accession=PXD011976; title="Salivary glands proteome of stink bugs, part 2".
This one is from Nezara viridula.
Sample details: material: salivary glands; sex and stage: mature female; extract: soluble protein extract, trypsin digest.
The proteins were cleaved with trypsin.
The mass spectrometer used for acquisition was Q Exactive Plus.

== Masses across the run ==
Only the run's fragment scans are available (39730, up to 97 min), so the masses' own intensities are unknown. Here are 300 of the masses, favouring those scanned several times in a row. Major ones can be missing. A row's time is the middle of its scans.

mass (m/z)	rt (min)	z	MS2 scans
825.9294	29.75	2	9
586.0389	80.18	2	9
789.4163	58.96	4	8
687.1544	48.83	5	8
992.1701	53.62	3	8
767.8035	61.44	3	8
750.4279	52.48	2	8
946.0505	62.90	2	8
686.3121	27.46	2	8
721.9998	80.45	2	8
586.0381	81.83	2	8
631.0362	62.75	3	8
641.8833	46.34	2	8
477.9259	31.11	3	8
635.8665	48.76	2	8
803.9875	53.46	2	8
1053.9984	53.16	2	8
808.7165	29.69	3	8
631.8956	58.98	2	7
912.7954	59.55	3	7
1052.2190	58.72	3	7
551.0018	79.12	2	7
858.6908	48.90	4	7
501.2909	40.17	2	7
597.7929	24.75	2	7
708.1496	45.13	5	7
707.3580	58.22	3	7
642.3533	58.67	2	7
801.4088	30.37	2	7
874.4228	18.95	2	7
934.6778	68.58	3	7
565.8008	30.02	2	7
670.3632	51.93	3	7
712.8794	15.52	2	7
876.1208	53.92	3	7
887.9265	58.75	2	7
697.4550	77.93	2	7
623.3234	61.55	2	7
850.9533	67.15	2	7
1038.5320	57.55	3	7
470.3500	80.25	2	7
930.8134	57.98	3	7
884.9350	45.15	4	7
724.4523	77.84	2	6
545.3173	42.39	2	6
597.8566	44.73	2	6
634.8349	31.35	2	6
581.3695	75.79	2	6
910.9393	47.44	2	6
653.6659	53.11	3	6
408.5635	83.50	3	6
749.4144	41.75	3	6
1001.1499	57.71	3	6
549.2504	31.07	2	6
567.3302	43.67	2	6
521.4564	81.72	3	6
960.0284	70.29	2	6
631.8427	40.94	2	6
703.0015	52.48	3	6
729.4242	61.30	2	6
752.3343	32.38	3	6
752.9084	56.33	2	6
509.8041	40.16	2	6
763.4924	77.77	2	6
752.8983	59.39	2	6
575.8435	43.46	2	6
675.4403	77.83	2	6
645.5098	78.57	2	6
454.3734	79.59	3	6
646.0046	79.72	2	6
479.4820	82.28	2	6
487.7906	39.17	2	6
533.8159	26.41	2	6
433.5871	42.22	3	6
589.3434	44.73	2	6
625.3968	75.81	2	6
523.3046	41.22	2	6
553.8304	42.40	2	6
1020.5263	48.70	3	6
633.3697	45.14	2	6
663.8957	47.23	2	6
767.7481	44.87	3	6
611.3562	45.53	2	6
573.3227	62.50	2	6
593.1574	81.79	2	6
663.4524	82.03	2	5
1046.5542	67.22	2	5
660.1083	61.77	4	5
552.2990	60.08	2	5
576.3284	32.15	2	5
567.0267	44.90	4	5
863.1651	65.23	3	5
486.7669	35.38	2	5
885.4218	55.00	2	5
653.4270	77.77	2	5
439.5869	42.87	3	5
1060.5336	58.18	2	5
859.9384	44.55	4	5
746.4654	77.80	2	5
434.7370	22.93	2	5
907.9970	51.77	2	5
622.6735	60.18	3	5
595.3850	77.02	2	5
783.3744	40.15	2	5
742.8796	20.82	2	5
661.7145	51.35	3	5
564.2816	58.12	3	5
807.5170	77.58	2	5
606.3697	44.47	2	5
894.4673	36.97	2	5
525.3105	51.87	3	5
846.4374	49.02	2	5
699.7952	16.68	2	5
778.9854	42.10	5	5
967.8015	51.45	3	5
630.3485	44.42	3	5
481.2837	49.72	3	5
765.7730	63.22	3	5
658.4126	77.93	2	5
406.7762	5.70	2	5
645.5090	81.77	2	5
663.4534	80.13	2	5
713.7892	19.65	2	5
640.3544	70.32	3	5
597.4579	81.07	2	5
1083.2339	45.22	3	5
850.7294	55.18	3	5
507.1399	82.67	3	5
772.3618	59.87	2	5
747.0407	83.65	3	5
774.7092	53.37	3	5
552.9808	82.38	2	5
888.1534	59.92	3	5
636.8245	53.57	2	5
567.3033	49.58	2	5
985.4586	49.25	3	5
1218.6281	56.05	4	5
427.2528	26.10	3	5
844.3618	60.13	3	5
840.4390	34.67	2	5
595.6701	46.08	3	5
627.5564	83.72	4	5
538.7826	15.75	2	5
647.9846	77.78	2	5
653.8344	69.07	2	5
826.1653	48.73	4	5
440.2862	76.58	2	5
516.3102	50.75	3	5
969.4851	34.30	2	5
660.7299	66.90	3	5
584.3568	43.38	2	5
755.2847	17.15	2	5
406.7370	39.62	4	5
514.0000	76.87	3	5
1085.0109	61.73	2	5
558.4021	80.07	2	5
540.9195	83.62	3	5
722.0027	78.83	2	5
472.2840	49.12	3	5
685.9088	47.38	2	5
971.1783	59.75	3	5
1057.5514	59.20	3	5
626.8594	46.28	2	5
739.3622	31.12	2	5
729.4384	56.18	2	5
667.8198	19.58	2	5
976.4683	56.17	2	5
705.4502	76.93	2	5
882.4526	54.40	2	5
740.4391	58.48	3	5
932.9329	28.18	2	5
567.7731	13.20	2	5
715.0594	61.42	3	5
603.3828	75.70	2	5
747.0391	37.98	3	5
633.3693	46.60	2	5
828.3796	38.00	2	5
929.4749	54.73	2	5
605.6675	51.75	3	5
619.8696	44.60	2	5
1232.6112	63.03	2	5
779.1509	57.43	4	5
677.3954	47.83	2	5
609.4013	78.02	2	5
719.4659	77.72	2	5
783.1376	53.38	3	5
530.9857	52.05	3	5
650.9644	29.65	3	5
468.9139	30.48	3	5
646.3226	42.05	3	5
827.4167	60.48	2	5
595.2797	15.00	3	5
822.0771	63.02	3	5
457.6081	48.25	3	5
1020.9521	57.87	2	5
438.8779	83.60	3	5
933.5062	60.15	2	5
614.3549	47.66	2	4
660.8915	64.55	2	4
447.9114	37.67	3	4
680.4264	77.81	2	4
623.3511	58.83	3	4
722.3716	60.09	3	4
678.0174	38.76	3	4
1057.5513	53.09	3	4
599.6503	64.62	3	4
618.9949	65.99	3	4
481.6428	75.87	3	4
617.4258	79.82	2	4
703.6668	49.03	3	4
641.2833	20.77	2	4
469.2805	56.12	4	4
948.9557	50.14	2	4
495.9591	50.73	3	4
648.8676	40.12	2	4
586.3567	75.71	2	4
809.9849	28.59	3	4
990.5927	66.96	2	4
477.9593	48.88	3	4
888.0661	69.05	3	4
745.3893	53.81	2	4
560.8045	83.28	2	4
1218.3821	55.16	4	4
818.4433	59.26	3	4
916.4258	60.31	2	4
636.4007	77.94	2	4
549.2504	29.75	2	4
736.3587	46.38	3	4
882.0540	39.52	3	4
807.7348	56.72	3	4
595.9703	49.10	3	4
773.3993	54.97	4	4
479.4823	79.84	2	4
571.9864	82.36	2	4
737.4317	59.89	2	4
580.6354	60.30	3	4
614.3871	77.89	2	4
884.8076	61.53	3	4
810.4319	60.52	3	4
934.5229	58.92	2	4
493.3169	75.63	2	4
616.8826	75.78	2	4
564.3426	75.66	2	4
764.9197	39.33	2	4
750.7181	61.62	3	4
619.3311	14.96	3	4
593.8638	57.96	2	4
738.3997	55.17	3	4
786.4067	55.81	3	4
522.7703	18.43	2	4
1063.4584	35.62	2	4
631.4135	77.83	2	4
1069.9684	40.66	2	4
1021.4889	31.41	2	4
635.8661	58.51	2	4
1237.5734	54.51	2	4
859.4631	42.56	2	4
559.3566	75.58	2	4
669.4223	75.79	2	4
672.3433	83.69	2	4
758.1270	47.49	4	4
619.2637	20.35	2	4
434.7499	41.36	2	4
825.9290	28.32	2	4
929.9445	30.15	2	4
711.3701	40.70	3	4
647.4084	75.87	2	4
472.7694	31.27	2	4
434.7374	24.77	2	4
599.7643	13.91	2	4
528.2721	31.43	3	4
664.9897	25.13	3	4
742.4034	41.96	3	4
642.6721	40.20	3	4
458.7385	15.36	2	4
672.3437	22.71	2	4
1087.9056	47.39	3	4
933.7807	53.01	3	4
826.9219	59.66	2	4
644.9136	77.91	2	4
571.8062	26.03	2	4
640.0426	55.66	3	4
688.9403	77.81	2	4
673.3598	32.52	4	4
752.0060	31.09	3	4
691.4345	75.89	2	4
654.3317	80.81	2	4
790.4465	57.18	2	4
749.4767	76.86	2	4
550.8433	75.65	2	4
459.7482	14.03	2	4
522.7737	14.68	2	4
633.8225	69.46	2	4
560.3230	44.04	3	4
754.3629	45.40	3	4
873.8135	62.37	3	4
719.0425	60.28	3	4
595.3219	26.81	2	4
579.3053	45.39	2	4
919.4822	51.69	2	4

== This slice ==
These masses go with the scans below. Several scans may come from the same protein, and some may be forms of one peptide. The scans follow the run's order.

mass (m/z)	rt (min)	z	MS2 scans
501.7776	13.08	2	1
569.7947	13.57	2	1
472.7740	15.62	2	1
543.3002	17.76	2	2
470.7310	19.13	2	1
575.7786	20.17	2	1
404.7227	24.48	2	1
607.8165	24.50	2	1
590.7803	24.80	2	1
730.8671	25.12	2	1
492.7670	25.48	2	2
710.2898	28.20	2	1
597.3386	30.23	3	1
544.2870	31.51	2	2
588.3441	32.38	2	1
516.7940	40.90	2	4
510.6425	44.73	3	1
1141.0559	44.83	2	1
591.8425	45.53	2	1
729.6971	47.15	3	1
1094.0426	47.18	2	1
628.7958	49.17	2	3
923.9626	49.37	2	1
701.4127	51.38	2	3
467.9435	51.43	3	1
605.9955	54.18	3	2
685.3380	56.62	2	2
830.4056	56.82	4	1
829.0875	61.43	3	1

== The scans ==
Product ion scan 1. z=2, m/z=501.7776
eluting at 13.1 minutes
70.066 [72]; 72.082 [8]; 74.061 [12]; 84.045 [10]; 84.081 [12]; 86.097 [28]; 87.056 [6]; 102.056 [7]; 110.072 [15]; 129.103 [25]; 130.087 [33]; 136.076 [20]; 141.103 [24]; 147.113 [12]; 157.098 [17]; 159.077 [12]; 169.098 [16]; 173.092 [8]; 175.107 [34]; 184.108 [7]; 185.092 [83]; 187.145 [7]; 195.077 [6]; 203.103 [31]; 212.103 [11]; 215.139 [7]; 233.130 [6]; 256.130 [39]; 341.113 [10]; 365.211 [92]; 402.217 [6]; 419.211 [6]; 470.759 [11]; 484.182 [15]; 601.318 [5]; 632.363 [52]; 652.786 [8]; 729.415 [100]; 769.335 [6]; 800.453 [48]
Possible peptides:
  TTAPPTTSVK 0.90
Protein: ubiquitinyl hydrolase 1 (NEZAVI_LOCUS9643, A0A9P0HEP4)
Marked peaks:
147.113,y1
632.363,y6
729.415,y7
365.211,y7^2
800.453,y8
203.103,b2
129.103,y1-H2O
130.087,y1-NH3
185.092,b2-H2O
256.130,b3-H2O
74.061,a1
175.107,a2
141.103,internal-AP-CO
169.098,internal-AP
173.092,internal-TA
70.066,imm(P)
72.082,imm(V)
84.081,imm(K-NH3)

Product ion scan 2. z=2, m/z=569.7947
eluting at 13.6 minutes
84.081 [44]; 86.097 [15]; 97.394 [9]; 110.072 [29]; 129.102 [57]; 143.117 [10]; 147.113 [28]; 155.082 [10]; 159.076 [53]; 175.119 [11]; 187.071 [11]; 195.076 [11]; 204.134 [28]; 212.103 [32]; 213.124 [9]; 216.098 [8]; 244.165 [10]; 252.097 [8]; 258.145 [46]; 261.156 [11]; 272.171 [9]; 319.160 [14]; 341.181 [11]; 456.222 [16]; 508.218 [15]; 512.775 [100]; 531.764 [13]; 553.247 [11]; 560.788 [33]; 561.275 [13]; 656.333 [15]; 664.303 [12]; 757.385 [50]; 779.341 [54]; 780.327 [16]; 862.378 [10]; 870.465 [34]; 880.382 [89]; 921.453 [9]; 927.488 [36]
Possible peptides:
  NPGLTTVHDGK 0.99
Protein: NEDD8-activating enzyme E1 catalytic subunit (NEZAVI_LOCUS11858, A0A9P0HIL1)
Marked peaks:
147.113,y1
204.134,y2
319.160,y3
456.222,y4
656.333,y6
757.385,y7
870.465,y8
927.488,y9
512.775,y10^2
212.103,b2
129.102,y1-H2O
195.076,b2-NH3
252.097,b3-NH3
560.788,precursor-H2O^2
155.082,internal-PG
84.081,imm(K-NH3)
86.097,imm(L/I)
110.072,imm(H)

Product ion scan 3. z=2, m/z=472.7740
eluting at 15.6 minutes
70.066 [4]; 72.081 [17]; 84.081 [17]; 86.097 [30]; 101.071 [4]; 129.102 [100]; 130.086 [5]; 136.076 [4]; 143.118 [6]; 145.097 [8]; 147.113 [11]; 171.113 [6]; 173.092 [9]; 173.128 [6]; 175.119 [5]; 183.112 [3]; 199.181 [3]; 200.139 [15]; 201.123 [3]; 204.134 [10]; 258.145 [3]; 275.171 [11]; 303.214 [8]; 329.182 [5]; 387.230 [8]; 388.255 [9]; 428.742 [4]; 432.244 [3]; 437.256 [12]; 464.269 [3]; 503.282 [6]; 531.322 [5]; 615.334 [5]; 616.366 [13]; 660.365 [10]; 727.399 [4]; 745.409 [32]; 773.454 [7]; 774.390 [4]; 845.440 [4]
Possible peptides:
  AKELDLAGK 0.99
Protein: 40S ribosomal protein S7 (NEZAVI_LOCUS4022, A0A9P0H0Z7)
Marked peaks:
147.113,y1
204.134,y2
275.171,y3
388.255,y4
503.282,y5
616.366,y6
745.409,y7
437.256,y8^2
200.139,b2
329.182,b3
129.102,y1-H2O
130.086,y1-NH3
258.145,y3-NH3
727.399,y7-H2O
428.742,y8-NH3^2
183.112,b2-NH3
84.081,imm(K-NH3)
86.097,imm(L/I)

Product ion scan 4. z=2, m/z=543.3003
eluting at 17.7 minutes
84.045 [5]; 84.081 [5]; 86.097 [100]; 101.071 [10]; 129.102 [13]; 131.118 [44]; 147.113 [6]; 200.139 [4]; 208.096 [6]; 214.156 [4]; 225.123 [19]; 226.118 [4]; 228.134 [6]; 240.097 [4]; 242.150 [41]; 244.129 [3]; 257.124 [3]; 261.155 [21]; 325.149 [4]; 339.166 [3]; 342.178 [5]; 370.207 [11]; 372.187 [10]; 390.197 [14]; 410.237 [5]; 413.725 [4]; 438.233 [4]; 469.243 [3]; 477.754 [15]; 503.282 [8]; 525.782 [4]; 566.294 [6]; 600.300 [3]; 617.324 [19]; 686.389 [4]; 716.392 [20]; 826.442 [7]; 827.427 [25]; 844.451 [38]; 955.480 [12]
Possible peptides:
  LQQVNIENK 0.99
Protein: 40S ribosomal protein S7 (NEZAVI_LOCUS4022, A0A9P0H0Z7)
Marked peaks:
147.113,y1
261.155,y2
390.197,y3
503.282,y4
617.324,y5
716.392,y6
844.451,y7
242.150,b2
370.207,b3
129.102,y1-H2O
244.129,y2-NH3
372.187,y3-H2O
600.300,y5-NH3
826.442,y7-H2O
827.427,y7-NH3
413.725,y7-H2O^2
955.480,y8-NH3
477.754,y8-H2O^2
225.123,b2-NH3
566.294,b5-NH3
214.156,a2
200.139,internal-QV-CO
228.134,internal-QV
257.124,internal-QQ
342.178,internal-QVN
84.045,imm(E-H2O)
84.081,imm(K-NH3)
86.097,imm(L/I)
101.071,imm(Q)

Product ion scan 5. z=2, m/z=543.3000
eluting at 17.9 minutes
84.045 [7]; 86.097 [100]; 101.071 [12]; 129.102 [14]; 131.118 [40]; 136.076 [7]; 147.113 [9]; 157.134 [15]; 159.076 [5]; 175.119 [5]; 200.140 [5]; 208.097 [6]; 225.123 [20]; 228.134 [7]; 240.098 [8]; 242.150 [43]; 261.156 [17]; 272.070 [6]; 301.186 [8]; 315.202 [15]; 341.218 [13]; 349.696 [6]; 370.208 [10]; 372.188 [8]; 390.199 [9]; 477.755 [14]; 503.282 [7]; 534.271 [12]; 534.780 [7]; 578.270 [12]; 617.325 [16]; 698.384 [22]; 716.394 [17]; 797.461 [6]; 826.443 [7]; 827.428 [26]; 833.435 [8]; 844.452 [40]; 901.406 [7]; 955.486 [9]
Same precursor as scan 4 and at about the same time. Recurring here: that scan's b3, y1, y2, y3, y4, y5, y6 and y7.
Possible peptides:
  LQQVNIENK 0.99
Protein: 40S ribosomal protein S7 (NEZAVI_LOCUS4022, A0A9P0H0Z7)
Marked peaks:
147.113,y1
261.156,y2
390.199,y3
503.282,y4
617.325,y5
716.394,y6
844.452,y7
242.150,b2
370.208,b3
129.102,y1-H2O
372.188,y3-H2O
698.384,y6-H2O
349.696,y6-H2O^2
826.443,y7-H2O
827.428,y7-NH3
955.486,y8-NH3
477.755,y8-H2O^2
225.123,b2-NH3
200.140,internal-QV-CO
228.134,internal-QV
84.045,imm(E-H2O)
86.097,imm(L/I)
101.071,imm(Q)

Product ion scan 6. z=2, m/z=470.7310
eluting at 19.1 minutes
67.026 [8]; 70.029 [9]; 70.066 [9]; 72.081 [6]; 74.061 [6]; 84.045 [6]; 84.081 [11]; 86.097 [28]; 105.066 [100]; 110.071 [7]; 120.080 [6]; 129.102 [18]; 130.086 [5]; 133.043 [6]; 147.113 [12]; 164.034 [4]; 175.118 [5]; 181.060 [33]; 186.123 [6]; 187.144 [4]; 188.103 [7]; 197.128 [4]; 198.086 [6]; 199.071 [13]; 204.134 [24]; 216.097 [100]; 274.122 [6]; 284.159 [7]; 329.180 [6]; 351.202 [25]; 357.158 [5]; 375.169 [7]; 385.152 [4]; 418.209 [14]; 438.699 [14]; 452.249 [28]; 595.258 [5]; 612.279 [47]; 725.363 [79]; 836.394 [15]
Possible peptides:
  SQLC[+57.0215]TFGK 0.99
Protein: Peptidase S1 domain-containing protein (NEZAVI_LOCUS7034, A0A9P0H897)
Marked peaks:
147.113,y1
204.134,y2
351.202,y3
452.249,y4
612.279,y5
725.363,y6
216.097,b2
329.180,b3
129.102,y1-H2O
130.086,y1-NH3
186.123,y2-H2O
595.258,y5-NH3
836.394,y7-NH3
418.209,y7-H2O^2
198.086,b2-H2O
199.071,b2-NH3
188.103,a2
274.122,internal-LC[+57.0215]
357.158,internal-LC[+57.0215]T-H2O
375.169,internal-LC[+57.0215]T
74.061,imm(T)
84.045,imm(Q-NH3)
84.081,imm(K-NH3)
86.097,imm(L/I)
120.080,imm(F)
133.043,imm(C(cam))

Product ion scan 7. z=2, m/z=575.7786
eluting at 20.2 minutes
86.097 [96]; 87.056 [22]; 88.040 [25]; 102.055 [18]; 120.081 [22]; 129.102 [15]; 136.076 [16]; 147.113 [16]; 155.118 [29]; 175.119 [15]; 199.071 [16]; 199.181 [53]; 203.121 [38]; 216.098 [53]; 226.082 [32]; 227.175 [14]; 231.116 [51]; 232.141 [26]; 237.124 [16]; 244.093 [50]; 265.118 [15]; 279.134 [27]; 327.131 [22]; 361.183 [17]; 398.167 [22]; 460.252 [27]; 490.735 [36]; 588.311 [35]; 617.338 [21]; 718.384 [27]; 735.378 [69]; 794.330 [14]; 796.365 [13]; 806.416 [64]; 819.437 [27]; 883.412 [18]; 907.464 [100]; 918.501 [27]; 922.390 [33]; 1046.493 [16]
Possible peptides:
  NETAFQVEGR 0.99
Protein: ubiquitinyl hydrolase 1 (NEZAVI_LOCUS9643, A0A9P0HEP4)
Marked peaks:
175.119,y1
232.141,y2
361.183,y3
460.252,y4
588.311,y5
735.378,y6
806.416,y7
907.464,y8
244.093,b2
226.082,b2-H2O
327.131,b3-H2O
398.167,b4-H2O
87.056,a1
216.098,a2
102.055,imm(E)
120.081,imm(F)

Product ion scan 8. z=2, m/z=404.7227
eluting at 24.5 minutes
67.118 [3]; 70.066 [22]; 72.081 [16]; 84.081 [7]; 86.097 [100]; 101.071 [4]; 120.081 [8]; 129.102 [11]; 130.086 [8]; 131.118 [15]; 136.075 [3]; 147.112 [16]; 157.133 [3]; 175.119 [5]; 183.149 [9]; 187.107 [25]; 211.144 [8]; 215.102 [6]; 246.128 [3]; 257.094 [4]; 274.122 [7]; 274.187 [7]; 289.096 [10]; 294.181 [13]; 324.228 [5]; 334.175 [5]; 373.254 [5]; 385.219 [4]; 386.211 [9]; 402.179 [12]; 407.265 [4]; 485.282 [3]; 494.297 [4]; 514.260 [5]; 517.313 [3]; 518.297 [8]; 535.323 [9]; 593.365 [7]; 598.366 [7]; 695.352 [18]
Possible peptides:
  SWAGLFK 0.95
Protein: ubiquitinyl hydrolase 1 (NEZAVI_LOCUS9643, A0A9P0HEP4)
Marked peaks:
147.112,y1
294.181,y2
407.265,y3
535.323,y5
274.122,b2
402.179,b4
129.102,y1-H2O
130.086,y1-NH3
518.297,y5-NH3
84.081,imm(K-NH3)
86.097,imm(L/I)
120.081,imm(F)

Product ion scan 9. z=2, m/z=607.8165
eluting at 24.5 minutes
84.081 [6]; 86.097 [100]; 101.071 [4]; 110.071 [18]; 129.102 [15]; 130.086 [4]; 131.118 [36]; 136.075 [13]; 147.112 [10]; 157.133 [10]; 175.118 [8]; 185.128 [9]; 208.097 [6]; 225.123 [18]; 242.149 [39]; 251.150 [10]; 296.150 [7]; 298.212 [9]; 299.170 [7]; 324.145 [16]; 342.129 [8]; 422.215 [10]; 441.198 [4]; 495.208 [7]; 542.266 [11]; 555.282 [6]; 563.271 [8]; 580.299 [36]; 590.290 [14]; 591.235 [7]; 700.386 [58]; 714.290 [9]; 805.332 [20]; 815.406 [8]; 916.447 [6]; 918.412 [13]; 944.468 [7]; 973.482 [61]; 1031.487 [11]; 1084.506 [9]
Possible peptides:
  LQGTDPEDVIK 0.99
Protein: EF-hand domain-containing protein (NEZAVI_LOCUS1667, A0A9P0H2R3)
Marked peaks:
147.112,y1
700.386,y6
815.406,y7
973.482,y9
242.149,b2
299.170,b3
129.102,y1-H2O
130.086,y1-NH3
1084.506,y10-NH3
542.266,y10-H2O^2
225.123,b2-NH3
342.129,internal-DPE
441.198,internal-PEDV
84.081,imm(K-NH3)
86.097,imm(L/I)
101.071,imm(Q)

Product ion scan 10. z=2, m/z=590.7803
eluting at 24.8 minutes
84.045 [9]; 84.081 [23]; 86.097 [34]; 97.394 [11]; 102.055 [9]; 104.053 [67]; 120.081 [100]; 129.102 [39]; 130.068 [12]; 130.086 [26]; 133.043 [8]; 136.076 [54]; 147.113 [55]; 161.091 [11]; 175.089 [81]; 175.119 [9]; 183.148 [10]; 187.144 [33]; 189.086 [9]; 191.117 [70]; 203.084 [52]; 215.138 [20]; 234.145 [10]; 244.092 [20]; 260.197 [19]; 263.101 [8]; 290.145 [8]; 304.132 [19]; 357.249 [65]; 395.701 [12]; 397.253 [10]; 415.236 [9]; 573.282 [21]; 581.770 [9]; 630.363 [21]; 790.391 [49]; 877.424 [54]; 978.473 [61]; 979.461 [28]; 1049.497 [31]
Possible peptides:
  MATSC[+57.0215]C[+57.0215]LPLK 0.99
Protein: NEDD8-activating enzyme E1 catalytic subunit (NEZAVI_LOCUS11858, A0A9P0HIL1)
Marked peaks:
147.113,y1
260.197,y2
357.249,y3
630.363,y5
790.391,y6
395.701,y6^2
877.424,y7
978.473,y8
203.084,b2
304.132,b3
129.102,y1-H2O
130.086,y1-NH3
175.089,a2
581.770,precursor-H2O^2
161.091,internal-TS-CO
189.086,internal-TS
84.081,imm(K-NH3)
86.097,imm(L/I)
104.053,imm(M)
133.043,imm(C(cam))

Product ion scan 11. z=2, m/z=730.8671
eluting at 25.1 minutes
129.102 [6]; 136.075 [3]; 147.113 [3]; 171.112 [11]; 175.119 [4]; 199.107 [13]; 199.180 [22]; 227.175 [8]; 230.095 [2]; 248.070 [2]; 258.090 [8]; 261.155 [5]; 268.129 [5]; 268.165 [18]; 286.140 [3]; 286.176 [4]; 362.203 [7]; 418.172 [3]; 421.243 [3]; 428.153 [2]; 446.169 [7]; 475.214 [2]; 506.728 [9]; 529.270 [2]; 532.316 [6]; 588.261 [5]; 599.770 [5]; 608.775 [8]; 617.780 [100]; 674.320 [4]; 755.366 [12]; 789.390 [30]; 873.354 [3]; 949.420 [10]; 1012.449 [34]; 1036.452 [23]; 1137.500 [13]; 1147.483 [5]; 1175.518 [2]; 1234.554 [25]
Possible peptides:
  LLPTSC[+57.0215]PC[+57.0215]GLTNK 0.99
Protein: Peptidase S1 domain-containing protein (NEZAVI_LOCUS7034, A0A9P0H897)
Marked peaks:
147.113,y1
261.155,y2
362.203,y3
789.390,y7
949.420,y8
475.214,y8^2
1036.452,y9
1137.500,y10
1234.554,y11
617.780,y11^2
674.320,y12^2
227.175,b2
129.102,y1-H2O
608.775,y11-H2O^2
199.180,a2
171.112,internal-GL
199.107,internal-PT
230.095,internal-C[+57.0215]P-CO
248.070,internal-SC[+57.0215]
258.090,internal-C[+57.0215]P
268.129,internal-PTS-H2O
286.140,internal-PTS
446.169,internal-PTSC[+57.0215]

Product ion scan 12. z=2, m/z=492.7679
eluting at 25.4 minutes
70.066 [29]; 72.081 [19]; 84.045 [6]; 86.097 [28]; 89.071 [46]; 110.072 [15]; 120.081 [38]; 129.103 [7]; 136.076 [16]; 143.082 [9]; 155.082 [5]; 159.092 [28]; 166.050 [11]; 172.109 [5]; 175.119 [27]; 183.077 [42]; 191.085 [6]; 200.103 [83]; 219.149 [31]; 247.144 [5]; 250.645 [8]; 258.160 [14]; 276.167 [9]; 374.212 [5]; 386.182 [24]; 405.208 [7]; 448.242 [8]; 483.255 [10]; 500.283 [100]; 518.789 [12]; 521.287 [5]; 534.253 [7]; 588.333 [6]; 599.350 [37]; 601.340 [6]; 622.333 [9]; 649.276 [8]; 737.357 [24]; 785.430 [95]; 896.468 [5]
Possible peptides:
  AQWVPVER 0.99
Protein: Peptidase S1 domain-containing protein (NEZAVI_LOCUS7034, A0A9P0H897)
Marked peaks:
175.119,y1
500.283,y4
250.645,y4^2
599.350,y5
785.430,y6
200.103,b2
386.182,b3
483.255,y4-NH3
896.468,y7-NH3
448.242,y7-H2O^2
183.077,b2-NH3
172.109,a2
70.066,imm(P)
72.081,imm(V)
84.045,imm(E-H2O)
159.092,imm(W)

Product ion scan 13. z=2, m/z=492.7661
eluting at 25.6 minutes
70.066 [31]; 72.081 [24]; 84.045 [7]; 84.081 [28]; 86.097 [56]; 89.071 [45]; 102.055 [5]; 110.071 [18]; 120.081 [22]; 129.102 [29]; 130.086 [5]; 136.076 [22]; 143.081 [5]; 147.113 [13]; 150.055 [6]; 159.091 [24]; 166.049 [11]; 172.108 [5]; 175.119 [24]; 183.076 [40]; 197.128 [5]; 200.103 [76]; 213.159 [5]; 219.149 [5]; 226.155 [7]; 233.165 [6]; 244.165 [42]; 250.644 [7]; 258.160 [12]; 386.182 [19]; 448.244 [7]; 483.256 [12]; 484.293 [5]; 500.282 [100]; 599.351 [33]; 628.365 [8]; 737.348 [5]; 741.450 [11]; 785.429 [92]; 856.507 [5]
The same precursor as scan 12 and at about the same time. Shared peaks include that scan's b2, b3, y1, y4, y4^2, y5 and y6.
Possible peptides:
  AQWVPVER 0.98
Protein: Peptidase S1 domain-containing protein (NEZAVI_LOCUS7034, A0A9P0H897)
Marked peaks:
175.119,y1
500.282,y4
250.644,y4^2
599.351,y5
785.429,y6
200.103,b2
386.182,b3
483.256,y4-NH3
448.244,y7-H2O^2
183.076,b2-NH3
172.108,a2
197.128,internal-VP
70.066,imm(P)
72.081,imm(V)
84.045,imm(E-H2O)
102.055,imm(E)
159.091,imm(W)

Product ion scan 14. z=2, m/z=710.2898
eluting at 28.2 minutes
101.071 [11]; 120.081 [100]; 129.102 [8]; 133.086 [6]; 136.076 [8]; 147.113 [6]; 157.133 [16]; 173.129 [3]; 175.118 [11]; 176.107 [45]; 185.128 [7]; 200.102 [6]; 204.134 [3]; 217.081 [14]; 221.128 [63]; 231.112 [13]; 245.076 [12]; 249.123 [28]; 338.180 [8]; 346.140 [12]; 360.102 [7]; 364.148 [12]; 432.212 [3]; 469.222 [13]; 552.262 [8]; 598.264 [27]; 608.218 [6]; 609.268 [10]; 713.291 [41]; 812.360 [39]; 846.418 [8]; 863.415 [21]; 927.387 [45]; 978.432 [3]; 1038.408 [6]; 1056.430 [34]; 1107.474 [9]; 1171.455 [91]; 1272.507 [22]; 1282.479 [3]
Possible peptides:
  FTDEDVDEMYR 0.99
Protein: EF-hand domain-containing protein (NEZAVI_LOCUS1667, A0A9P0H2R3)
Marked peaks:
175.118,y1
338.180,y2
469.222,y3
598.264,y4
713.291,y5
812.360,y6
927.387,y7
1056.430,y8
1171.455,y9
1272.507,y10
249.123,b2
364.148,b3
608.218,b5
1038.408,y8-H2O
231.112,b2-H2O
346.140,b3-H2O
221.128,a2
217.081,internal-TD
245.076,internal-DE
360.102,internal-DED
120.081,imm(F)
136.076,imm(Y)

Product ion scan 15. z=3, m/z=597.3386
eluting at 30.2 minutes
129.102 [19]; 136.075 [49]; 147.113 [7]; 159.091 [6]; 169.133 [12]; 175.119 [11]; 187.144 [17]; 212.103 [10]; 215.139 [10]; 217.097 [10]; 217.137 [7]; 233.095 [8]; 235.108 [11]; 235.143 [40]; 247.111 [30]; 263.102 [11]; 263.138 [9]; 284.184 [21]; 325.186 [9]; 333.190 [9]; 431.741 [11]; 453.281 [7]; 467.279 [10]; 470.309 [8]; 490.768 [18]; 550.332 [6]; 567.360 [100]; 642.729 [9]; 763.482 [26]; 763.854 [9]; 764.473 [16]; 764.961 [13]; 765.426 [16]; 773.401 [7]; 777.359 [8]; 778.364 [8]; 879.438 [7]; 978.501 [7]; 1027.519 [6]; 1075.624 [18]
Possible peptides:
  FDPNLKPSQPVPPVVR 0.90
Protein: ubiquitinyl hydrolase 1 (NEZAVI_LOCUS9643, A0A9P0HEP4)
Marked peaks:
175.119,y1
470.309,y4
567.360,y5
284.184,y5^2
763.482,y7
1075.624,y10
263.102,b2
1027.519,b9
453.281,y4-NH3
550.332,y5-NH3
235.108,a2
325.186,internal-PNL

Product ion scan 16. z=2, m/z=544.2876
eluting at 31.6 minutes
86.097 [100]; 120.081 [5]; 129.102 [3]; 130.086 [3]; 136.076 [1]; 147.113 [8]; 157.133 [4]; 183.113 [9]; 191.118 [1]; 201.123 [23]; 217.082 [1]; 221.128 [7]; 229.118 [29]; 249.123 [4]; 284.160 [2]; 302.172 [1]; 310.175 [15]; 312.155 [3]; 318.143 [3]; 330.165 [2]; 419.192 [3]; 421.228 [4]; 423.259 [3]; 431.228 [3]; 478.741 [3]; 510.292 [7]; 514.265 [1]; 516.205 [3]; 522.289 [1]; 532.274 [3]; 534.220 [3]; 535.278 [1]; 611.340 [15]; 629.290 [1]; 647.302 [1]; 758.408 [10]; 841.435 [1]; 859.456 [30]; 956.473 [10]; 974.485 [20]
Possible peptides:
  IDTFTSIYK 0.99
Protein: 40S ribosomal protein S7 (NEZAVI_LOCUS4022, A0A9P0H0Z7)
Marked peaks:
147.113,y1
310.175,y2
423.259,y3
510.292,y4
611.340,y5
758.408,y6
859.456,y7
974.485,y8
229.118,b2
330.165,b3
129.102,y1-H2O
130.086,y1-NH3
421.228,y7-H2O^2
956.473,y8-H2O
478.741,y8-H2O^2
312.155,b3-H2O
647.302,b6-H2O
201.123,a2
302.172,a3
535.278,precursor-H2O^2
217.082,internal-DT
221.128,internal-TF-CO
249.123,internal-TF
86.097,imm(L/I)
120.081,imm(F)
136.076,imm(Y)

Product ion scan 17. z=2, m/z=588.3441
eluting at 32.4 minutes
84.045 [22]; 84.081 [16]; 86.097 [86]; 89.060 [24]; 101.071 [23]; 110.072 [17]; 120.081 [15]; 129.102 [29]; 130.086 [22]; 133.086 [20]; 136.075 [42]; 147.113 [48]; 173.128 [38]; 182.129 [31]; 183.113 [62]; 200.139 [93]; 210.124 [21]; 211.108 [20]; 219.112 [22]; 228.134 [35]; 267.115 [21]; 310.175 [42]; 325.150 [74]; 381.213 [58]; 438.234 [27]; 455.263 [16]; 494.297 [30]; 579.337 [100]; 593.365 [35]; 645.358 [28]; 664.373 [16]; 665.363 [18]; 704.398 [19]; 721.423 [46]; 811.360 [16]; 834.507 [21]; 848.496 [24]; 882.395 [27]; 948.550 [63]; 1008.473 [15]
Possible peptides:
  QVNLQVIAYK 0.99
Protein: Peptidase S1 domain-containing protein (NEZAVI_LOCUS7034, A0A9P0H897)
Marked peaks:
147.113,y1
310.175,y2
381.213,y3
494.297,y4
593.365,y5
721.423,y6
834.507,y7
948.550,y8
228.134,b2
455.263,b4
129.102,y1-H2O
130.086,y1-NH3
704.398,y6-NH3
210.124,b2-H2O
211.108,b2-NH3
325.150,b3-NH3
438.234,b4-NH3
664.373,b6-H2O
665.363,b6-NH3
848.496,b8-H2O
101.071,a1
200.139,a2
579.337,precursor-H2O^2
84.045,imm(Q-NH3)
84.081,imm(K-NH3)
86.097,imm(L/I)
136.075,imm(Y)

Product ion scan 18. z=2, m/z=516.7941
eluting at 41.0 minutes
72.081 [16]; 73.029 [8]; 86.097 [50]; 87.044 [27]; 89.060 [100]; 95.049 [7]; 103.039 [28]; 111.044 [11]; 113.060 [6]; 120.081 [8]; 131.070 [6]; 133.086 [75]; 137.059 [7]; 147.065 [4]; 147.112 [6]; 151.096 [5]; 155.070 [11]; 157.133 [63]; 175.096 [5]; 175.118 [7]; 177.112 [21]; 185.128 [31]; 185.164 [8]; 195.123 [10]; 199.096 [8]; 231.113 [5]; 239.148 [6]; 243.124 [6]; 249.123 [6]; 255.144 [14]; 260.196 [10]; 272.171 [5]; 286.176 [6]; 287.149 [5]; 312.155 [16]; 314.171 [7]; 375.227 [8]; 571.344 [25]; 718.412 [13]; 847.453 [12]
Possible peptides:
  ALEFPVDLK via the M+1 peak 0.99
Protein: ubiquitinyl hydrolase 1 (NEZAVI_LOCUS9643, A0A9P0HEP4)
Marked peaks:
147.112,y1
260.196,y2
375.227,y3
571.344,y5
286.176,y5^2
718.412,y6
847.453,y7
185.128,b2
314.171,b3
157.133,a2
312.155,internal-PVD
72.081,imm(V)
86.097,imm(L/I)
120.081,imm(F)

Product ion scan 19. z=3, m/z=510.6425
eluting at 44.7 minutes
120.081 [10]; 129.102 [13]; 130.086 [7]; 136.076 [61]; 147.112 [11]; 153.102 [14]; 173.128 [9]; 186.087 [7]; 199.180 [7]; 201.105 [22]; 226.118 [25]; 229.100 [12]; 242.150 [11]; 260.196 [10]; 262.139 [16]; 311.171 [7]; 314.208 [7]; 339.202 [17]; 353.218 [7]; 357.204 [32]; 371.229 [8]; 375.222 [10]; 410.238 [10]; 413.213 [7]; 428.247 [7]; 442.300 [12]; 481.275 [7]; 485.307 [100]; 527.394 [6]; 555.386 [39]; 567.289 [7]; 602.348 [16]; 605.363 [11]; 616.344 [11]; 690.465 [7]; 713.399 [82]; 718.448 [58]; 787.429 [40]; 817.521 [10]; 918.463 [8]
Possible peptides:
  KSIIIYVPMPQLK 0.99
Protein: 40S ribosomal protein S7 (NEZAVI_LOCUS4022, A0A9P0H0Z7)
Marked peaks:
147.112,y1
260.196,y2
485.307,y4
616.344,y5
713.399,y6
357.204,y6^2
442.300,b4
555.386,b5
718.448,b6
817.521,b7
129.102,y1-H2O
130.086,y1-NH3
371.229,y3-NH3
527.394,a5
201.105,internal-PM-CO
226.118,internal-PQ
229.100,internal-PM
314.208,internal-SII
339.202,internal-PQL
136.076,imm(Y)
Another precursor seems to contribute: IQSVLAMGQNLIDK, 3+, precursor 510.62. Ions: b2 242.150, y2 262.139, y3 375.222, b4 428.247, y5 602.348, y7 787.429, y8 918.463

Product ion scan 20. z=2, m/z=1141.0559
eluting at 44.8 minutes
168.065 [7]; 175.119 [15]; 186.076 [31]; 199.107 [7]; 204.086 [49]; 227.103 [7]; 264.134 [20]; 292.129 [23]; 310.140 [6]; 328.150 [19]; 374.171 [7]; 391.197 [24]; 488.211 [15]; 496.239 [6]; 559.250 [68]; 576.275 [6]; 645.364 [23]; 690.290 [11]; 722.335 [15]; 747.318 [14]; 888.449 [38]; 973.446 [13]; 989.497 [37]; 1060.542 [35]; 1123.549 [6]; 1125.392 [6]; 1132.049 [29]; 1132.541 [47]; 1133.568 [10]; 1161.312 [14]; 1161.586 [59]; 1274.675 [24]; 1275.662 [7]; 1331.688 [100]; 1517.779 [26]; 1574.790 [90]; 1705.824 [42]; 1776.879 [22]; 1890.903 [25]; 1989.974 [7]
Possible peptides:
  QYVNAMGWGLTATGGEGSNVLR 0.99
Protein: Peptidase S1 domain-containing protein (NEZAVI_LOCUS7034, A0A9P0H897)
Marked peaks:
175.119,y1
645.364,y6
888.449,y9
989.497,y10
1060.542,y11
1161.586,y12
1274.675,y13
1331.688,y14
1517.779,y15
1574.790,y16
1705.824,y17
1776.879,y18
1890.903,y19
1989.974,y20
292.129,b2
391.197,b3
576.275,b5
374.171,b3-NH3
488.211,b4-NH3
559.250,b5-NH3
690.290,b6-NH3
747.318,b7-NH3
264.134,a2
1132.049,precursor-H2O^2
1132.541,precursor-NH3^2

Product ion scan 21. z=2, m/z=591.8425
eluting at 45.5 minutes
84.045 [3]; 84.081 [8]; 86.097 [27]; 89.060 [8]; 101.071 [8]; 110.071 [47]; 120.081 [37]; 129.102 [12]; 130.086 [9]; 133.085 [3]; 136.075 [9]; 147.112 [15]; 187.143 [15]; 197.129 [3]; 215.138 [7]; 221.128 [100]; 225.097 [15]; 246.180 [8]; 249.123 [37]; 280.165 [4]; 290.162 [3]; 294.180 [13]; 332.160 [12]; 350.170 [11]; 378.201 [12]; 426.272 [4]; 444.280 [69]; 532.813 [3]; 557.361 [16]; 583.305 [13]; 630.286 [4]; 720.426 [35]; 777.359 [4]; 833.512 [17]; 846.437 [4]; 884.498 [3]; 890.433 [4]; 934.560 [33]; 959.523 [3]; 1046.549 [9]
Possible peptides:
  TFTLYIPTVK 0.99
Protein: NEDD8-activating enzyme E1 catalytic subunit (NEZAVI_LOCUS11858, A0A9P0HIL1)
Marked peaks:
147.112,y1
246.180,y2
444.280,y4
557.361,y5
720.426,y6
833.512,y7
934.560,y8
249.123,b2
350.170,b3
129.102,y1-H2O
130.086,y1-NH3
426.272,y4-H2O
332.160,b3-H2O
221.128,a2
187.143,internal-TL-CO
197.129,internal-TL-H2O
215.138,internal-TL
378.201,internal-TLY
84.081,imm(K-NH3)
86.097,imm(L/I)
120.081,imm(F)
136.075,imm(Y)
Another precursor seems to contribute: HSIYEFLFK, 2+, precursor 592.31. Ions: b2 225.097, y2 294.180, b5 630.286, b6 777.359, y6 846.437, b7 890.433, y7 959.523, y8 1046.549

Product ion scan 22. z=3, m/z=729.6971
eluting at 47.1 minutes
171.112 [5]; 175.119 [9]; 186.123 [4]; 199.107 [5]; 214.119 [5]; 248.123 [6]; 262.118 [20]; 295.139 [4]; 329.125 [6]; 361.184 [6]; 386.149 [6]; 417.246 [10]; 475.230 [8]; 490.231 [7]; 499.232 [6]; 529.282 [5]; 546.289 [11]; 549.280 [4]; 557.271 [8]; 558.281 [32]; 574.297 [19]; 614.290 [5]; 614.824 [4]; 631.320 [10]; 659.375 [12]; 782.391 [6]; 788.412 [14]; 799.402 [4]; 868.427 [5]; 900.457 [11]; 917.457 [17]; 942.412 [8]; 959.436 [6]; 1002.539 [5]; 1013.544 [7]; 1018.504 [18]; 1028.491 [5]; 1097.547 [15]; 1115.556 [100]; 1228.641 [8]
Possible peptides:
  FNVNVGPAC[+57.0215]LPTEELELER 0.99
Protein: Peptidase S1 domain-containing protein (NEZAVI_LOCUS7034, A0A9P0H897)
Marked peaks:
175.119,y1
417.246,y3
546.289,y4
659.375,y5
788.412,y6
917.457,y7
1018.504,y8
1115.556,y9
558.281,y9^2
1228.641,y10
614.824,y10^2
262.118,b2
361.184,b3
475.230,b4
574.297,b5
631.320,b6
799.402,b8
959.436,b9
1097.547,y9-H2O
549.280,y9-H2O^2
557.271,b5-NH3
614.290,b6-NH3
782.391,b8-NH3
942.412,b9-NH3
171.112,internal-PT-CO
186.123,internal-NV-CO
199.107,internal-PT
214.119,internal-NV
329.125,internal-PAC[+57.0215]
386.149,internal-GPAC[+57.0215]

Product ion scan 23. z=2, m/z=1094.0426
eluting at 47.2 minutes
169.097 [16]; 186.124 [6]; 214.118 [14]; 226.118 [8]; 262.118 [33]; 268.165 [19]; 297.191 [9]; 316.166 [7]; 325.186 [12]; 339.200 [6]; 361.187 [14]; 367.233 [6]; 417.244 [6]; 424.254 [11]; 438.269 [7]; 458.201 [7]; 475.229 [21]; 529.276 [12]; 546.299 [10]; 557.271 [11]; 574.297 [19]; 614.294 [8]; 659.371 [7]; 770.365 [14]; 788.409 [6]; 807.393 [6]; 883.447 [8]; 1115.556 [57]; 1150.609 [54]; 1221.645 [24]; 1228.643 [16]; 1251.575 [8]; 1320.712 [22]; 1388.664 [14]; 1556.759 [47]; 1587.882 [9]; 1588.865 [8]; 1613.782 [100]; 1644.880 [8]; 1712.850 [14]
The same neutral mass as scan 22, in a different charge state and at about the same time. Shared peaks include scan 22's b3, b4, b5, y3, y5, y6, y9 and y10.
Possible peptides:
  FNVNVGPAC[+57.0215]LPTEELELER 0.99
Protein: Peptidase S1 domain-containing protein (NEZAVI_LOCUS7034, A0A9P0H897)
Marked peaks:
417.244,y3
659.371,y5
788.409,y6
1115.556,y9
1228.643,y10
1388.664,y11
1556.759,y13
1613.782,y14
807.393,y14^2
1712.850,y15
262.118,b2
361.187,b3
475.229,b4
574.297,b5
770.365,y13-NH3^2
458.201,b4-NH3
557.271,b5-NH3
614.294,b6-NH3
546.299,a5
169.097,internal-PA
186.124,internal-NV-CO
214.118,internal-NV
226.118,internal-GPA
325.186,internal-VGPA

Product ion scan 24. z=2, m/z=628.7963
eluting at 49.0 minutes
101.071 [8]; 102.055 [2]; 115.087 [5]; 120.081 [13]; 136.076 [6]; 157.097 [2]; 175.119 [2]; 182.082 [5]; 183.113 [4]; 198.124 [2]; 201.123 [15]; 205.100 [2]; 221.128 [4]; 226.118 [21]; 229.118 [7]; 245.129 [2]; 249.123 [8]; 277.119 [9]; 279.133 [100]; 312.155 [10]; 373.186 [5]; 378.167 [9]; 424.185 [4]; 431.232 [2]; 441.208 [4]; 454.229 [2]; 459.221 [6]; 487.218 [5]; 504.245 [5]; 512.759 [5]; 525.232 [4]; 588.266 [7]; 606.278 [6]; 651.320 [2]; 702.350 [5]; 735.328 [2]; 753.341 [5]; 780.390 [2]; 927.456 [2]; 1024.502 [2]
Possible peptides:
  EVTFEFPQPY 0.99
Protein: 40S ribosomal protein S7 (NEZAVI_LOCUS4022, A0A9P0H0Z7)
Marked peaks:
182.082,y1
279.133,y2
504.245,y4
651.320,y5
229.118,b2
606.278,b5
753.341,b6
487.218,y4-NH3
312.155,b3-H2O
459.221,b4-H2O
588.266,b5-H2O
735.328,b6-H2O
102.055,a1
201.123,a2
198.124,internal-PQ-CO
221.128,internal-TF-CO
226.118,internal-PQ
245.129,internal-FP
249.123,internal-TF
277.119,internal-FE
373.186,internal-FPQ
378.167,internal-TFE
424.185,internal-FEF
525.232,internal-TFEF
101.071,imm(Q)
120.081,imm(F)
136.076,imm(Y)

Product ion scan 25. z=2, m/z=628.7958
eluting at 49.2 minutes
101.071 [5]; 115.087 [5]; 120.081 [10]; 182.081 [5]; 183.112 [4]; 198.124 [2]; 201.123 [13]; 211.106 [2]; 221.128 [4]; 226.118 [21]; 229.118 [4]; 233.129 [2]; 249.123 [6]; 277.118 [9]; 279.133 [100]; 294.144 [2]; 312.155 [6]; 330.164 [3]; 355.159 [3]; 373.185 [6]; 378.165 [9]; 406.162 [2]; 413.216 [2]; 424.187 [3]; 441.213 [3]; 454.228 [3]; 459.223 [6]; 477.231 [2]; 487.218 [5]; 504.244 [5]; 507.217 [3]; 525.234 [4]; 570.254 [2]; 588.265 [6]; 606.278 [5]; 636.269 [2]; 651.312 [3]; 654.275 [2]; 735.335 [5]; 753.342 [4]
Same precursor as scan 24 and at about the same time. The peaks in common include that scan's b2, b5, b6, y1, y2, y4 and y5.
Possible peptides:
  EVTFEFPQPY 0.99
Protein: 40S ribosomal protein S7 (NEZAVI_LOCUS4022, A0A9P0H0Z7)
Marked peaks:
182.081,y1
279.133,y2
504.244,y4
651.312,y5
229.118,b2
330.164,b3
477.231,b4
606.278,b5
753.342,b6
487.218,y4-NH3
211.106,b2-H2O
312.155,b3-H2O
459.223,b4-H2O
588.265,b5-H2O
735.335,b6-H2O
201.123,a2
198.124,internal-PQ-CO
221.128,internal-TF-CO
226.118,internal-PQ
249.123,internal-TF
277.118,internal-FE
373.185,internal-FPQ
378.165,internal-TFE
424.187,internal-FEF
525.234,internal-TFEF
101.071,imm(Q)
120.081,imm(F)

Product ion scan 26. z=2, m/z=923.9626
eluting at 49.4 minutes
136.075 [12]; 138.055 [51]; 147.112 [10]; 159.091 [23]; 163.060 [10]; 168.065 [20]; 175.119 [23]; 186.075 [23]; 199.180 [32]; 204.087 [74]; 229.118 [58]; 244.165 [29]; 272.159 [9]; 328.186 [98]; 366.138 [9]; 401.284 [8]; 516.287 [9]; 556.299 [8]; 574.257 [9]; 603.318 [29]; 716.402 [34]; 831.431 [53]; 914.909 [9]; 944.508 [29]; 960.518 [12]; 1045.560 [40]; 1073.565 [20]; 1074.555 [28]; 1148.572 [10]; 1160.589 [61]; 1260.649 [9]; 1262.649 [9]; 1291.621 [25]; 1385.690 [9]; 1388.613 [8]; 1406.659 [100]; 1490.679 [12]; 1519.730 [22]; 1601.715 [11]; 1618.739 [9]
Possible peptides:
  IDVIDMDTIDLSNLNR 0.99
Protein: NEDD8-activating enzyme E1 catalytic subunit (NEZAVI_LOCUS11858, A0A9P0HIL1)
Marked peaks:
175.119,y1
516.287,y4
603.318,y5
716.402,y6
831.431,y7
944.508,y8
1045.560,y9
1160.589,y10
1291.621,y11
1406.659,y12
1519.730,y13
229.118,b2
328.186,b3
556.299,b5

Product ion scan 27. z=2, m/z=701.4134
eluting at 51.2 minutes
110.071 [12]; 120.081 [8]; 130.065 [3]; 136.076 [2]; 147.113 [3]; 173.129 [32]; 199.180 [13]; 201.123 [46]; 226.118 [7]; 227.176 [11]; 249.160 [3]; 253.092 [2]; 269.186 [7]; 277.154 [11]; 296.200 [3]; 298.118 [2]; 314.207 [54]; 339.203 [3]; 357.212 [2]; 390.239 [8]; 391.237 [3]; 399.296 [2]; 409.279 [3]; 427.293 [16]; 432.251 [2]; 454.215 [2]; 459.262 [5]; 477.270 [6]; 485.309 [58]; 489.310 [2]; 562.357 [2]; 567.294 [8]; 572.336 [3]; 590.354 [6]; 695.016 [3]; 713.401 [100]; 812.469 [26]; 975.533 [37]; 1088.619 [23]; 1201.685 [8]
Against scan 19, the neutral mass is about 128.09 Da lighter. Shared peaks include that scan's y1, y4 and y6. Moved by the same mass: that scan's b4 to 314.207 (b3 here), b5 to 427.293 (b4 here), b6 to 590.354 (b5 here).
Possible peptides:
  SIIIYVPMPQLK 0.99
Protein: 40S ribosomal protein S7 (NEZAVI_LOCUS4022, A0A9P0H0Z7)
Marked peaks:
147.113,y1
485.309,y4
713.401,y6
812.469,y7
975.533,y8
1088.619,y9
201.123,b2
314.207,b3
427.293,b4
590.354,b5
296.200,b3-H2O
409.279,b4-H2O
173.129,a2
399.296,a4
562.357,a5
199.180,internal-II-CO
226.118,internal-PQ
227.176,internal-II
249.160,internal-IY-CO
277.154,internal-IY
339.203,internal-PQL
390.239,internal-IIY
454.215,internal-PMPQ
489.310,internal-IIYV
567.294,internal-PMPQL
136.076,imm(Y)

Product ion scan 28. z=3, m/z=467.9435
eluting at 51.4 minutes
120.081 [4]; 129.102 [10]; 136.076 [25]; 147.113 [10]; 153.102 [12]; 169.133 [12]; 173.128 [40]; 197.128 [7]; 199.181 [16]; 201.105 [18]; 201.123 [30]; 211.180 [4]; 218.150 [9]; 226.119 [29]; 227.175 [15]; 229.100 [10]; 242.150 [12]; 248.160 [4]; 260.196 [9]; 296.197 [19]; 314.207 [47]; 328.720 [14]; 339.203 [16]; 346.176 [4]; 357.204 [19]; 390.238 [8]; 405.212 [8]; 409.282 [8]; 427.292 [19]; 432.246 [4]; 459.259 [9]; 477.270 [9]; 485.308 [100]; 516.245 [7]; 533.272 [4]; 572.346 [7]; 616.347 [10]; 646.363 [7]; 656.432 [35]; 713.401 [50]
The same neutral mass as scan 27, in a different charge state and at about the same time. Recurring here: that scan's b2, b3, b4, y1, y4 and y6.
Possible peptides:
  SIIIYVPMPQLK 0.99
Protein: 40S ribosomal protein S7 (NEZAVI_LOCUS4022, A0A9P0H0Z7)
Marked peaks:
147.113,y1
260.196,y2
485.308,y4
616.347,y5
713.401,y6
357.204,y6^2
201.123,b2
314.207,b3
427.292,b4
129.102,y1-H2O
296.197,b3-H2O
409.282,b4-H2O
572.346,b5-H2O
173.128,a2
169.133,internal-VP-CO
197.128,internal-VP
199.181,internal-II-CO
201.105,internal-PM-CO
226.119,internal-PQ
227.175,internal-II
229.100,internal-PM
242.150,internal-QL
339.203,internal-PQL
390.238,internal-IIY
136.076,imm(Y)

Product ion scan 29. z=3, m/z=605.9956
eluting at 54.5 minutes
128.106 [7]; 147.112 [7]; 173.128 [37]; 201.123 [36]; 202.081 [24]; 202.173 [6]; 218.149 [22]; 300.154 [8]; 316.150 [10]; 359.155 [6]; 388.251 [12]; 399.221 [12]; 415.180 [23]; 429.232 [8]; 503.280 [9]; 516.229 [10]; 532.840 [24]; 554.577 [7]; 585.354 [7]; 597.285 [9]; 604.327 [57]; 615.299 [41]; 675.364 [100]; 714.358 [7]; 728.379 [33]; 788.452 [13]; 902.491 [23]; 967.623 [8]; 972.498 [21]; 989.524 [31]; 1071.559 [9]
Possible peptides: unknown

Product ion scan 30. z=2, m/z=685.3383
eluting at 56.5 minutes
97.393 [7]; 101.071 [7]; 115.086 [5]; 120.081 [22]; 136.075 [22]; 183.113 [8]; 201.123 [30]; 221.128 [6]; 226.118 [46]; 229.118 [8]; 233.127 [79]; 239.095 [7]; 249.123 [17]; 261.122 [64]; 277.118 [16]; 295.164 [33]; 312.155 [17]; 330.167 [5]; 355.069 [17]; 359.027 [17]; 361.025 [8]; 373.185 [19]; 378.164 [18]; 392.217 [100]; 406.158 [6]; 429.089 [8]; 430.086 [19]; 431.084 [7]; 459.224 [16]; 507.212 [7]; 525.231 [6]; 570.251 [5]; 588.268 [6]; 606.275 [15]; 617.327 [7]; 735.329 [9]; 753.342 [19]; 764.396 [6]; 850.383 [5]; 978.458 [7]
Relative to scan 24, the neutral mass is about 113.08 Da heavier. Shared peaks include that scan's b2, b5 and b6. Shifted by that mass: that scan's y1 to 295.164 (y2 here), y2 to 392.217 (y3 here), y4 to 617.327 (y5 here), y5 to 764.396 (y6 here).
Possible peptides:
  EVTFEFPQPYL 0.65
  EVTFEFPQPYI 0.35
These differ only by I and L, which have the same mass.
Protein: 40S ribosomal protein S7 (NEZAVI_LOCUS4022, A0A9P0H0Z7)
Marked peaks (first sequence):
295.164,y2
392.217,y3
617.327,y5
764.396,y6
229.118,b2
330.167,b3
606.275,b5
753.342,b6
978.458,b8
312.155,b3-H2O
459.224,b4-H2O
588.268,b5-H2O
735.329,b6-H2O
201.123,a2
221.128,internal-TF-CO
226.118,internal-PQ
233.127,internal-PY-CO
249.123,internal-TF
261.122,internal-PY
277.118,internal-FE
373.185,internal-FPQ
378.164,internal-TFE
525.231,internal-TFEF
101.071,imm(Q)
120.081,imm(F)
136.075,imm(Y)

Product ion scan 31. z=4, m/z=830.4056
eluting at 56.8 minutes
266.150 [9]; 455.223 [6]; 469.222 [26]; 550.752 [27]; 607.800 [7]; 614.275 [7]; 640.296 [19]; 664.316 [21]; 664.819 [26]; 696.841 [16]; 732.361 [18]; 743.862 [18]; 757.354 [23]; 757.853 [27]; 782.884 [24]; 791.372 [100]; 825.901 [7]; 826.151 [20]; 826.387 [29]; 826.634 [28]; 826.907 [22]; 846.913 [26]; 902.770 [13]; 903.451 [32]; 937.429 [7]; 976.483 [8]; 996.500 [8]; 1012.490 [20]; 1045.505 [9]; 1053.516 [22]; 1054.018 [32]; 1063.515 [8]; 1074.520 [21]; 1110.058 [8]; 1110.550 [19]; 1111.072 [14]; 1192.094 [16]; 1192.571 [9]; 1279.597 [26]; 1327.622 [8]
Possible peptides:
  PSVNTDVSHYLNWIQTAISESGKPGTTC[+57.0215]QK 0.99
Protein: Peptidase S1 domain-containing protein (NEZAVI_LOCUS7034, A0A9P0H897)
Marked peaks:
791.372,y7
976.483,y9
1063.515,y10
1192.571,y11
1279.597,y12
640.296,y12^2
696.841,y13^2
732.361,y14^2
782.884,y15^2
846.913,y16^2
903.451,y17^2
996.500,y18^2
1053.516,y19^2
1110.058,y20^2
1012.490,y27^3
1045.505,y28^3
1074.520,y29^3
614.275,b6
937.429,b9
469.222,b9^2
550.752,b10^2
1327.622,b12
664.316,b12^2
757.354,b13^2
266.150,b3-H2O
825.901,precursor-H2O^4
826.151,precursor-NH3^4
664.819,b12^2+i
757.853,b13^2+i
1054.018,y19^2+i
1110.550,y20^2+i

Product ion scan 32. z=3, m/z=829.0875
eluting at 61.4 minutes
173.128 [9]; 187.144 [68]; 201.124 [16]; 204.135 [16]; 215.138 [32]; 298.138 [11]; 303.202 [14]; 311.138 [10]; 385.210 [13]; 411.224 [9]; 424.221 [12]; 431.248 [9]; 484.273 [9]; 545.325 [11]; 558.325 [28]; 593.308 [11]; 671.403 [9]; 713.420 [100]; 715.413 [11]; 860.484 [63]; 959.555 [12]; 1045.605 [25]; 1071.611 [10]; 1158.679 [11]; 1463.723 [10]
Possible peptides:
  TLTSVYDEILEDM[+15.9949]VFPAEIVGK 0.90
Protein: 40S ribosomal protein S7 (NEZAVI_LOCUS4022, A0A9P0H0Z7)
Marked peaks:
204.135,y2
303.202,y3
545.325,y5
713.420,y7
860.484,y8
959.555,y9
1463.723,y13
215.138,b2
385.210,b4-H2O
484.273,b5-H2O
187.144,a2
298.138,internal-PAE
411.224,internal-PAEI
Another precursor seems to contribute: LDLSALNFIIPVAGSK, 2+, precursor 829.48. Ions: y6 558.325, y7 671.403, y10 1045.605, y11 1158.679

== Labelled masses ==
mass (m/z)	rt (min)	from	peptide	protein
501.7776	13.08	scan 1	TTAPPTTSVK	ubiquitinyl hydrolase 1 (A0A9P0HEP4)
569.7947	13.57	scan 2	NPGLTTVHDGK	NEDD8-activating enzyme E1 catalytic subunit (A0A9P0HIL1)
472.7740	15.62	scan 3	AKELDLAGK	40S ribosomal protein S7 (A0A9P0H0Z7)
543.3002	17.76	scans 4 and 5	LQQVNIENK	40S ribosomal protein S7 (A0A9P0H0Z7)
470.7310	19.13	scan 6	SQLC[+57.0215]TFGK	Peptidase S1 domain-containing protein (A0A9P0H897)
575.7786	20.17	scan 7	NETAFQVEGR	ubiquitinyl hydrolase 1 (A0A9P0HEP4)
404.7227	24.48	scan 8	SWAGLFK	ubiquitinyl hydrolase 1 (A0A9P0HEP4)
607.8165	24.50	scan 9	LQGTDPEDVIK	EF-hand domain-containing protein (A0A9P0H2R3)
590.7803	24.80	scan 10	MATSC[+57.0215]C[+57.0215]LPLK	NEDD8-activating enzyme E1 catalytic subunit (A0A9P0HIL1)
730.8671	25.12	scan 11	LLPTSC[+57.0215]PC[+57.0215]GLTNK	Peptidase S1 domain-containing protein (A0A9P0H897)
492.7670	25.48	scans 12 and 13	AQWVPVER	Peptidase S1 domain-containing protein (A0A9P0H897)
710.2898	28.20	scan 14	FTDEDVDEMYR	EF-hand domain-containing protein (A0A9P0H2R3)
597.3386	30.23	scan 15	FDPNLKPSQPVPPVVR	ubiquitinyl hydrolase 1 (A0A9P0HEP4)
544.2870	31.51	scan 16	IDTFTSIYK	40S ribosomal protein S7 (A0A9P0H0Z7)
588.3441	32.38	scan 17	QVNLQVIAYK	Peptidase S1 domain-containing protein (A0A9P0H897)
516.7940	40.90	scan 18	ALEFPVDLK via the M+1 peak	ubiquitinyl hydrolase 1 (A0A9P0HEP4)
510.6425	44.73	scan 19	KSIIIYVPMPQLK	40S ribosomal protein S7 (A0A9P0H0Z7)
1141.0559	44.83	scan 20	QYVNAMGWGLTATGGEGSNVLR	Peptidase S1 domain-containing protein (A0A9P0H897)
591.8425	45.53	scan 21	TFTLYIPTVK	NEDD8-activating enzyme E1 catalytic subunit (A0A9P0HIL1)
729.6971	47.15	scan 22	FNVNVGPAC[+57.0215]LPTEELELER	Peptidase S1 domain-containing protein (A0A9P0H897)
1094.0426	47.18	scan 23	FNVNVGPAC[+57.0215]LPTEELELER	Peptidase S1 domain-containing protein (A0A9P0H897)
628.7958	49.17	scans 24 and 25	EVTFEFPQPY	40S ribosomal protein S7 (A0A9P0H0Z7)
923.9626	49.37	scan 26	IDVIDMDTIDLSNLNR	NEDD8-activating enzyme E1 catalytic subunit (A0A9P0HIL1)
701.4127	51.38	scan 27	SIIIYVPMPQLK	40S ribosomal protein S7 (A0A9P0H0Z7)
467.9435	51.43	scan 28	SIIIYVPMPQLK	40S ribosomal protein S7 (A0A9P0H0Z7)
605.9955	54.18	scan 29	unknown	-
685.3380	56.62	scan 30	EVTFEFPQPYL (I or L uncertain)	40S ribosomal protein S7 (A0A9P0H0Z7)
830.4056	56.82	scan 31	PSVNTDVSHYLNWIQTAISESGKPGTTC[+57.0215]QK	Peptidase S1 domain-containing protein (A0A9P0H897)
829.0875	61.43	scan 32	TLTSVYDEILEDM[+15.9949]VFPAEIVGK	40S ribosomal protein S7 (A0A9P0H0Z7)

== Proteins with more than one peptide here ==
- Scans 1, 7, 8, 15 and 18: 5 peptides of ubiquitinyl hydrolase 1 (NEZAVI_LOCUS9643, A0A9P0HEP4). These scans cover residues 256-265, 314-320, 346-361, 503-512 and 684-692 of its 785 residues.
- Scans 2, 10, 21 and 26: 4 peptides of NEDD8-activating enzyme E1 catalytic subunit (NEZAVI_LOCUS11858, A0A9P0HIL1). These scans cover residues 76-91, 310-319 and 379-399 of its 445 residues.
- Scans 3, 4, 5, 16, 19, 24, 25, 27, 28, 30 and 32: 8 peptides of 40S ribosomal protein S7 (NEZAVI_LOCUS4022, A0A9P0H0Z7). These scans cover residues 47-68, 119-140, 159-176 and 182-192 of its 192 residues.
- Scans 6, 11, 12, 13, 17, 20, 22, 23 and 31: 7 peptides of Peptidase S1 domain-containing protein (NEZAVI_LOCUS7034, A0A9P0H897). These scans cover residues 17-29, 106-113, 145-195, 208-215 and 255-284 of its 290 residues.
- Scans 9 and 14: 2 peptides of EF-hand domain-containing protein (NEZAVI_LOCUS1667, A0A9P0H2R3). These scans cover residues 96-106 and 136-146 of its 174 residues.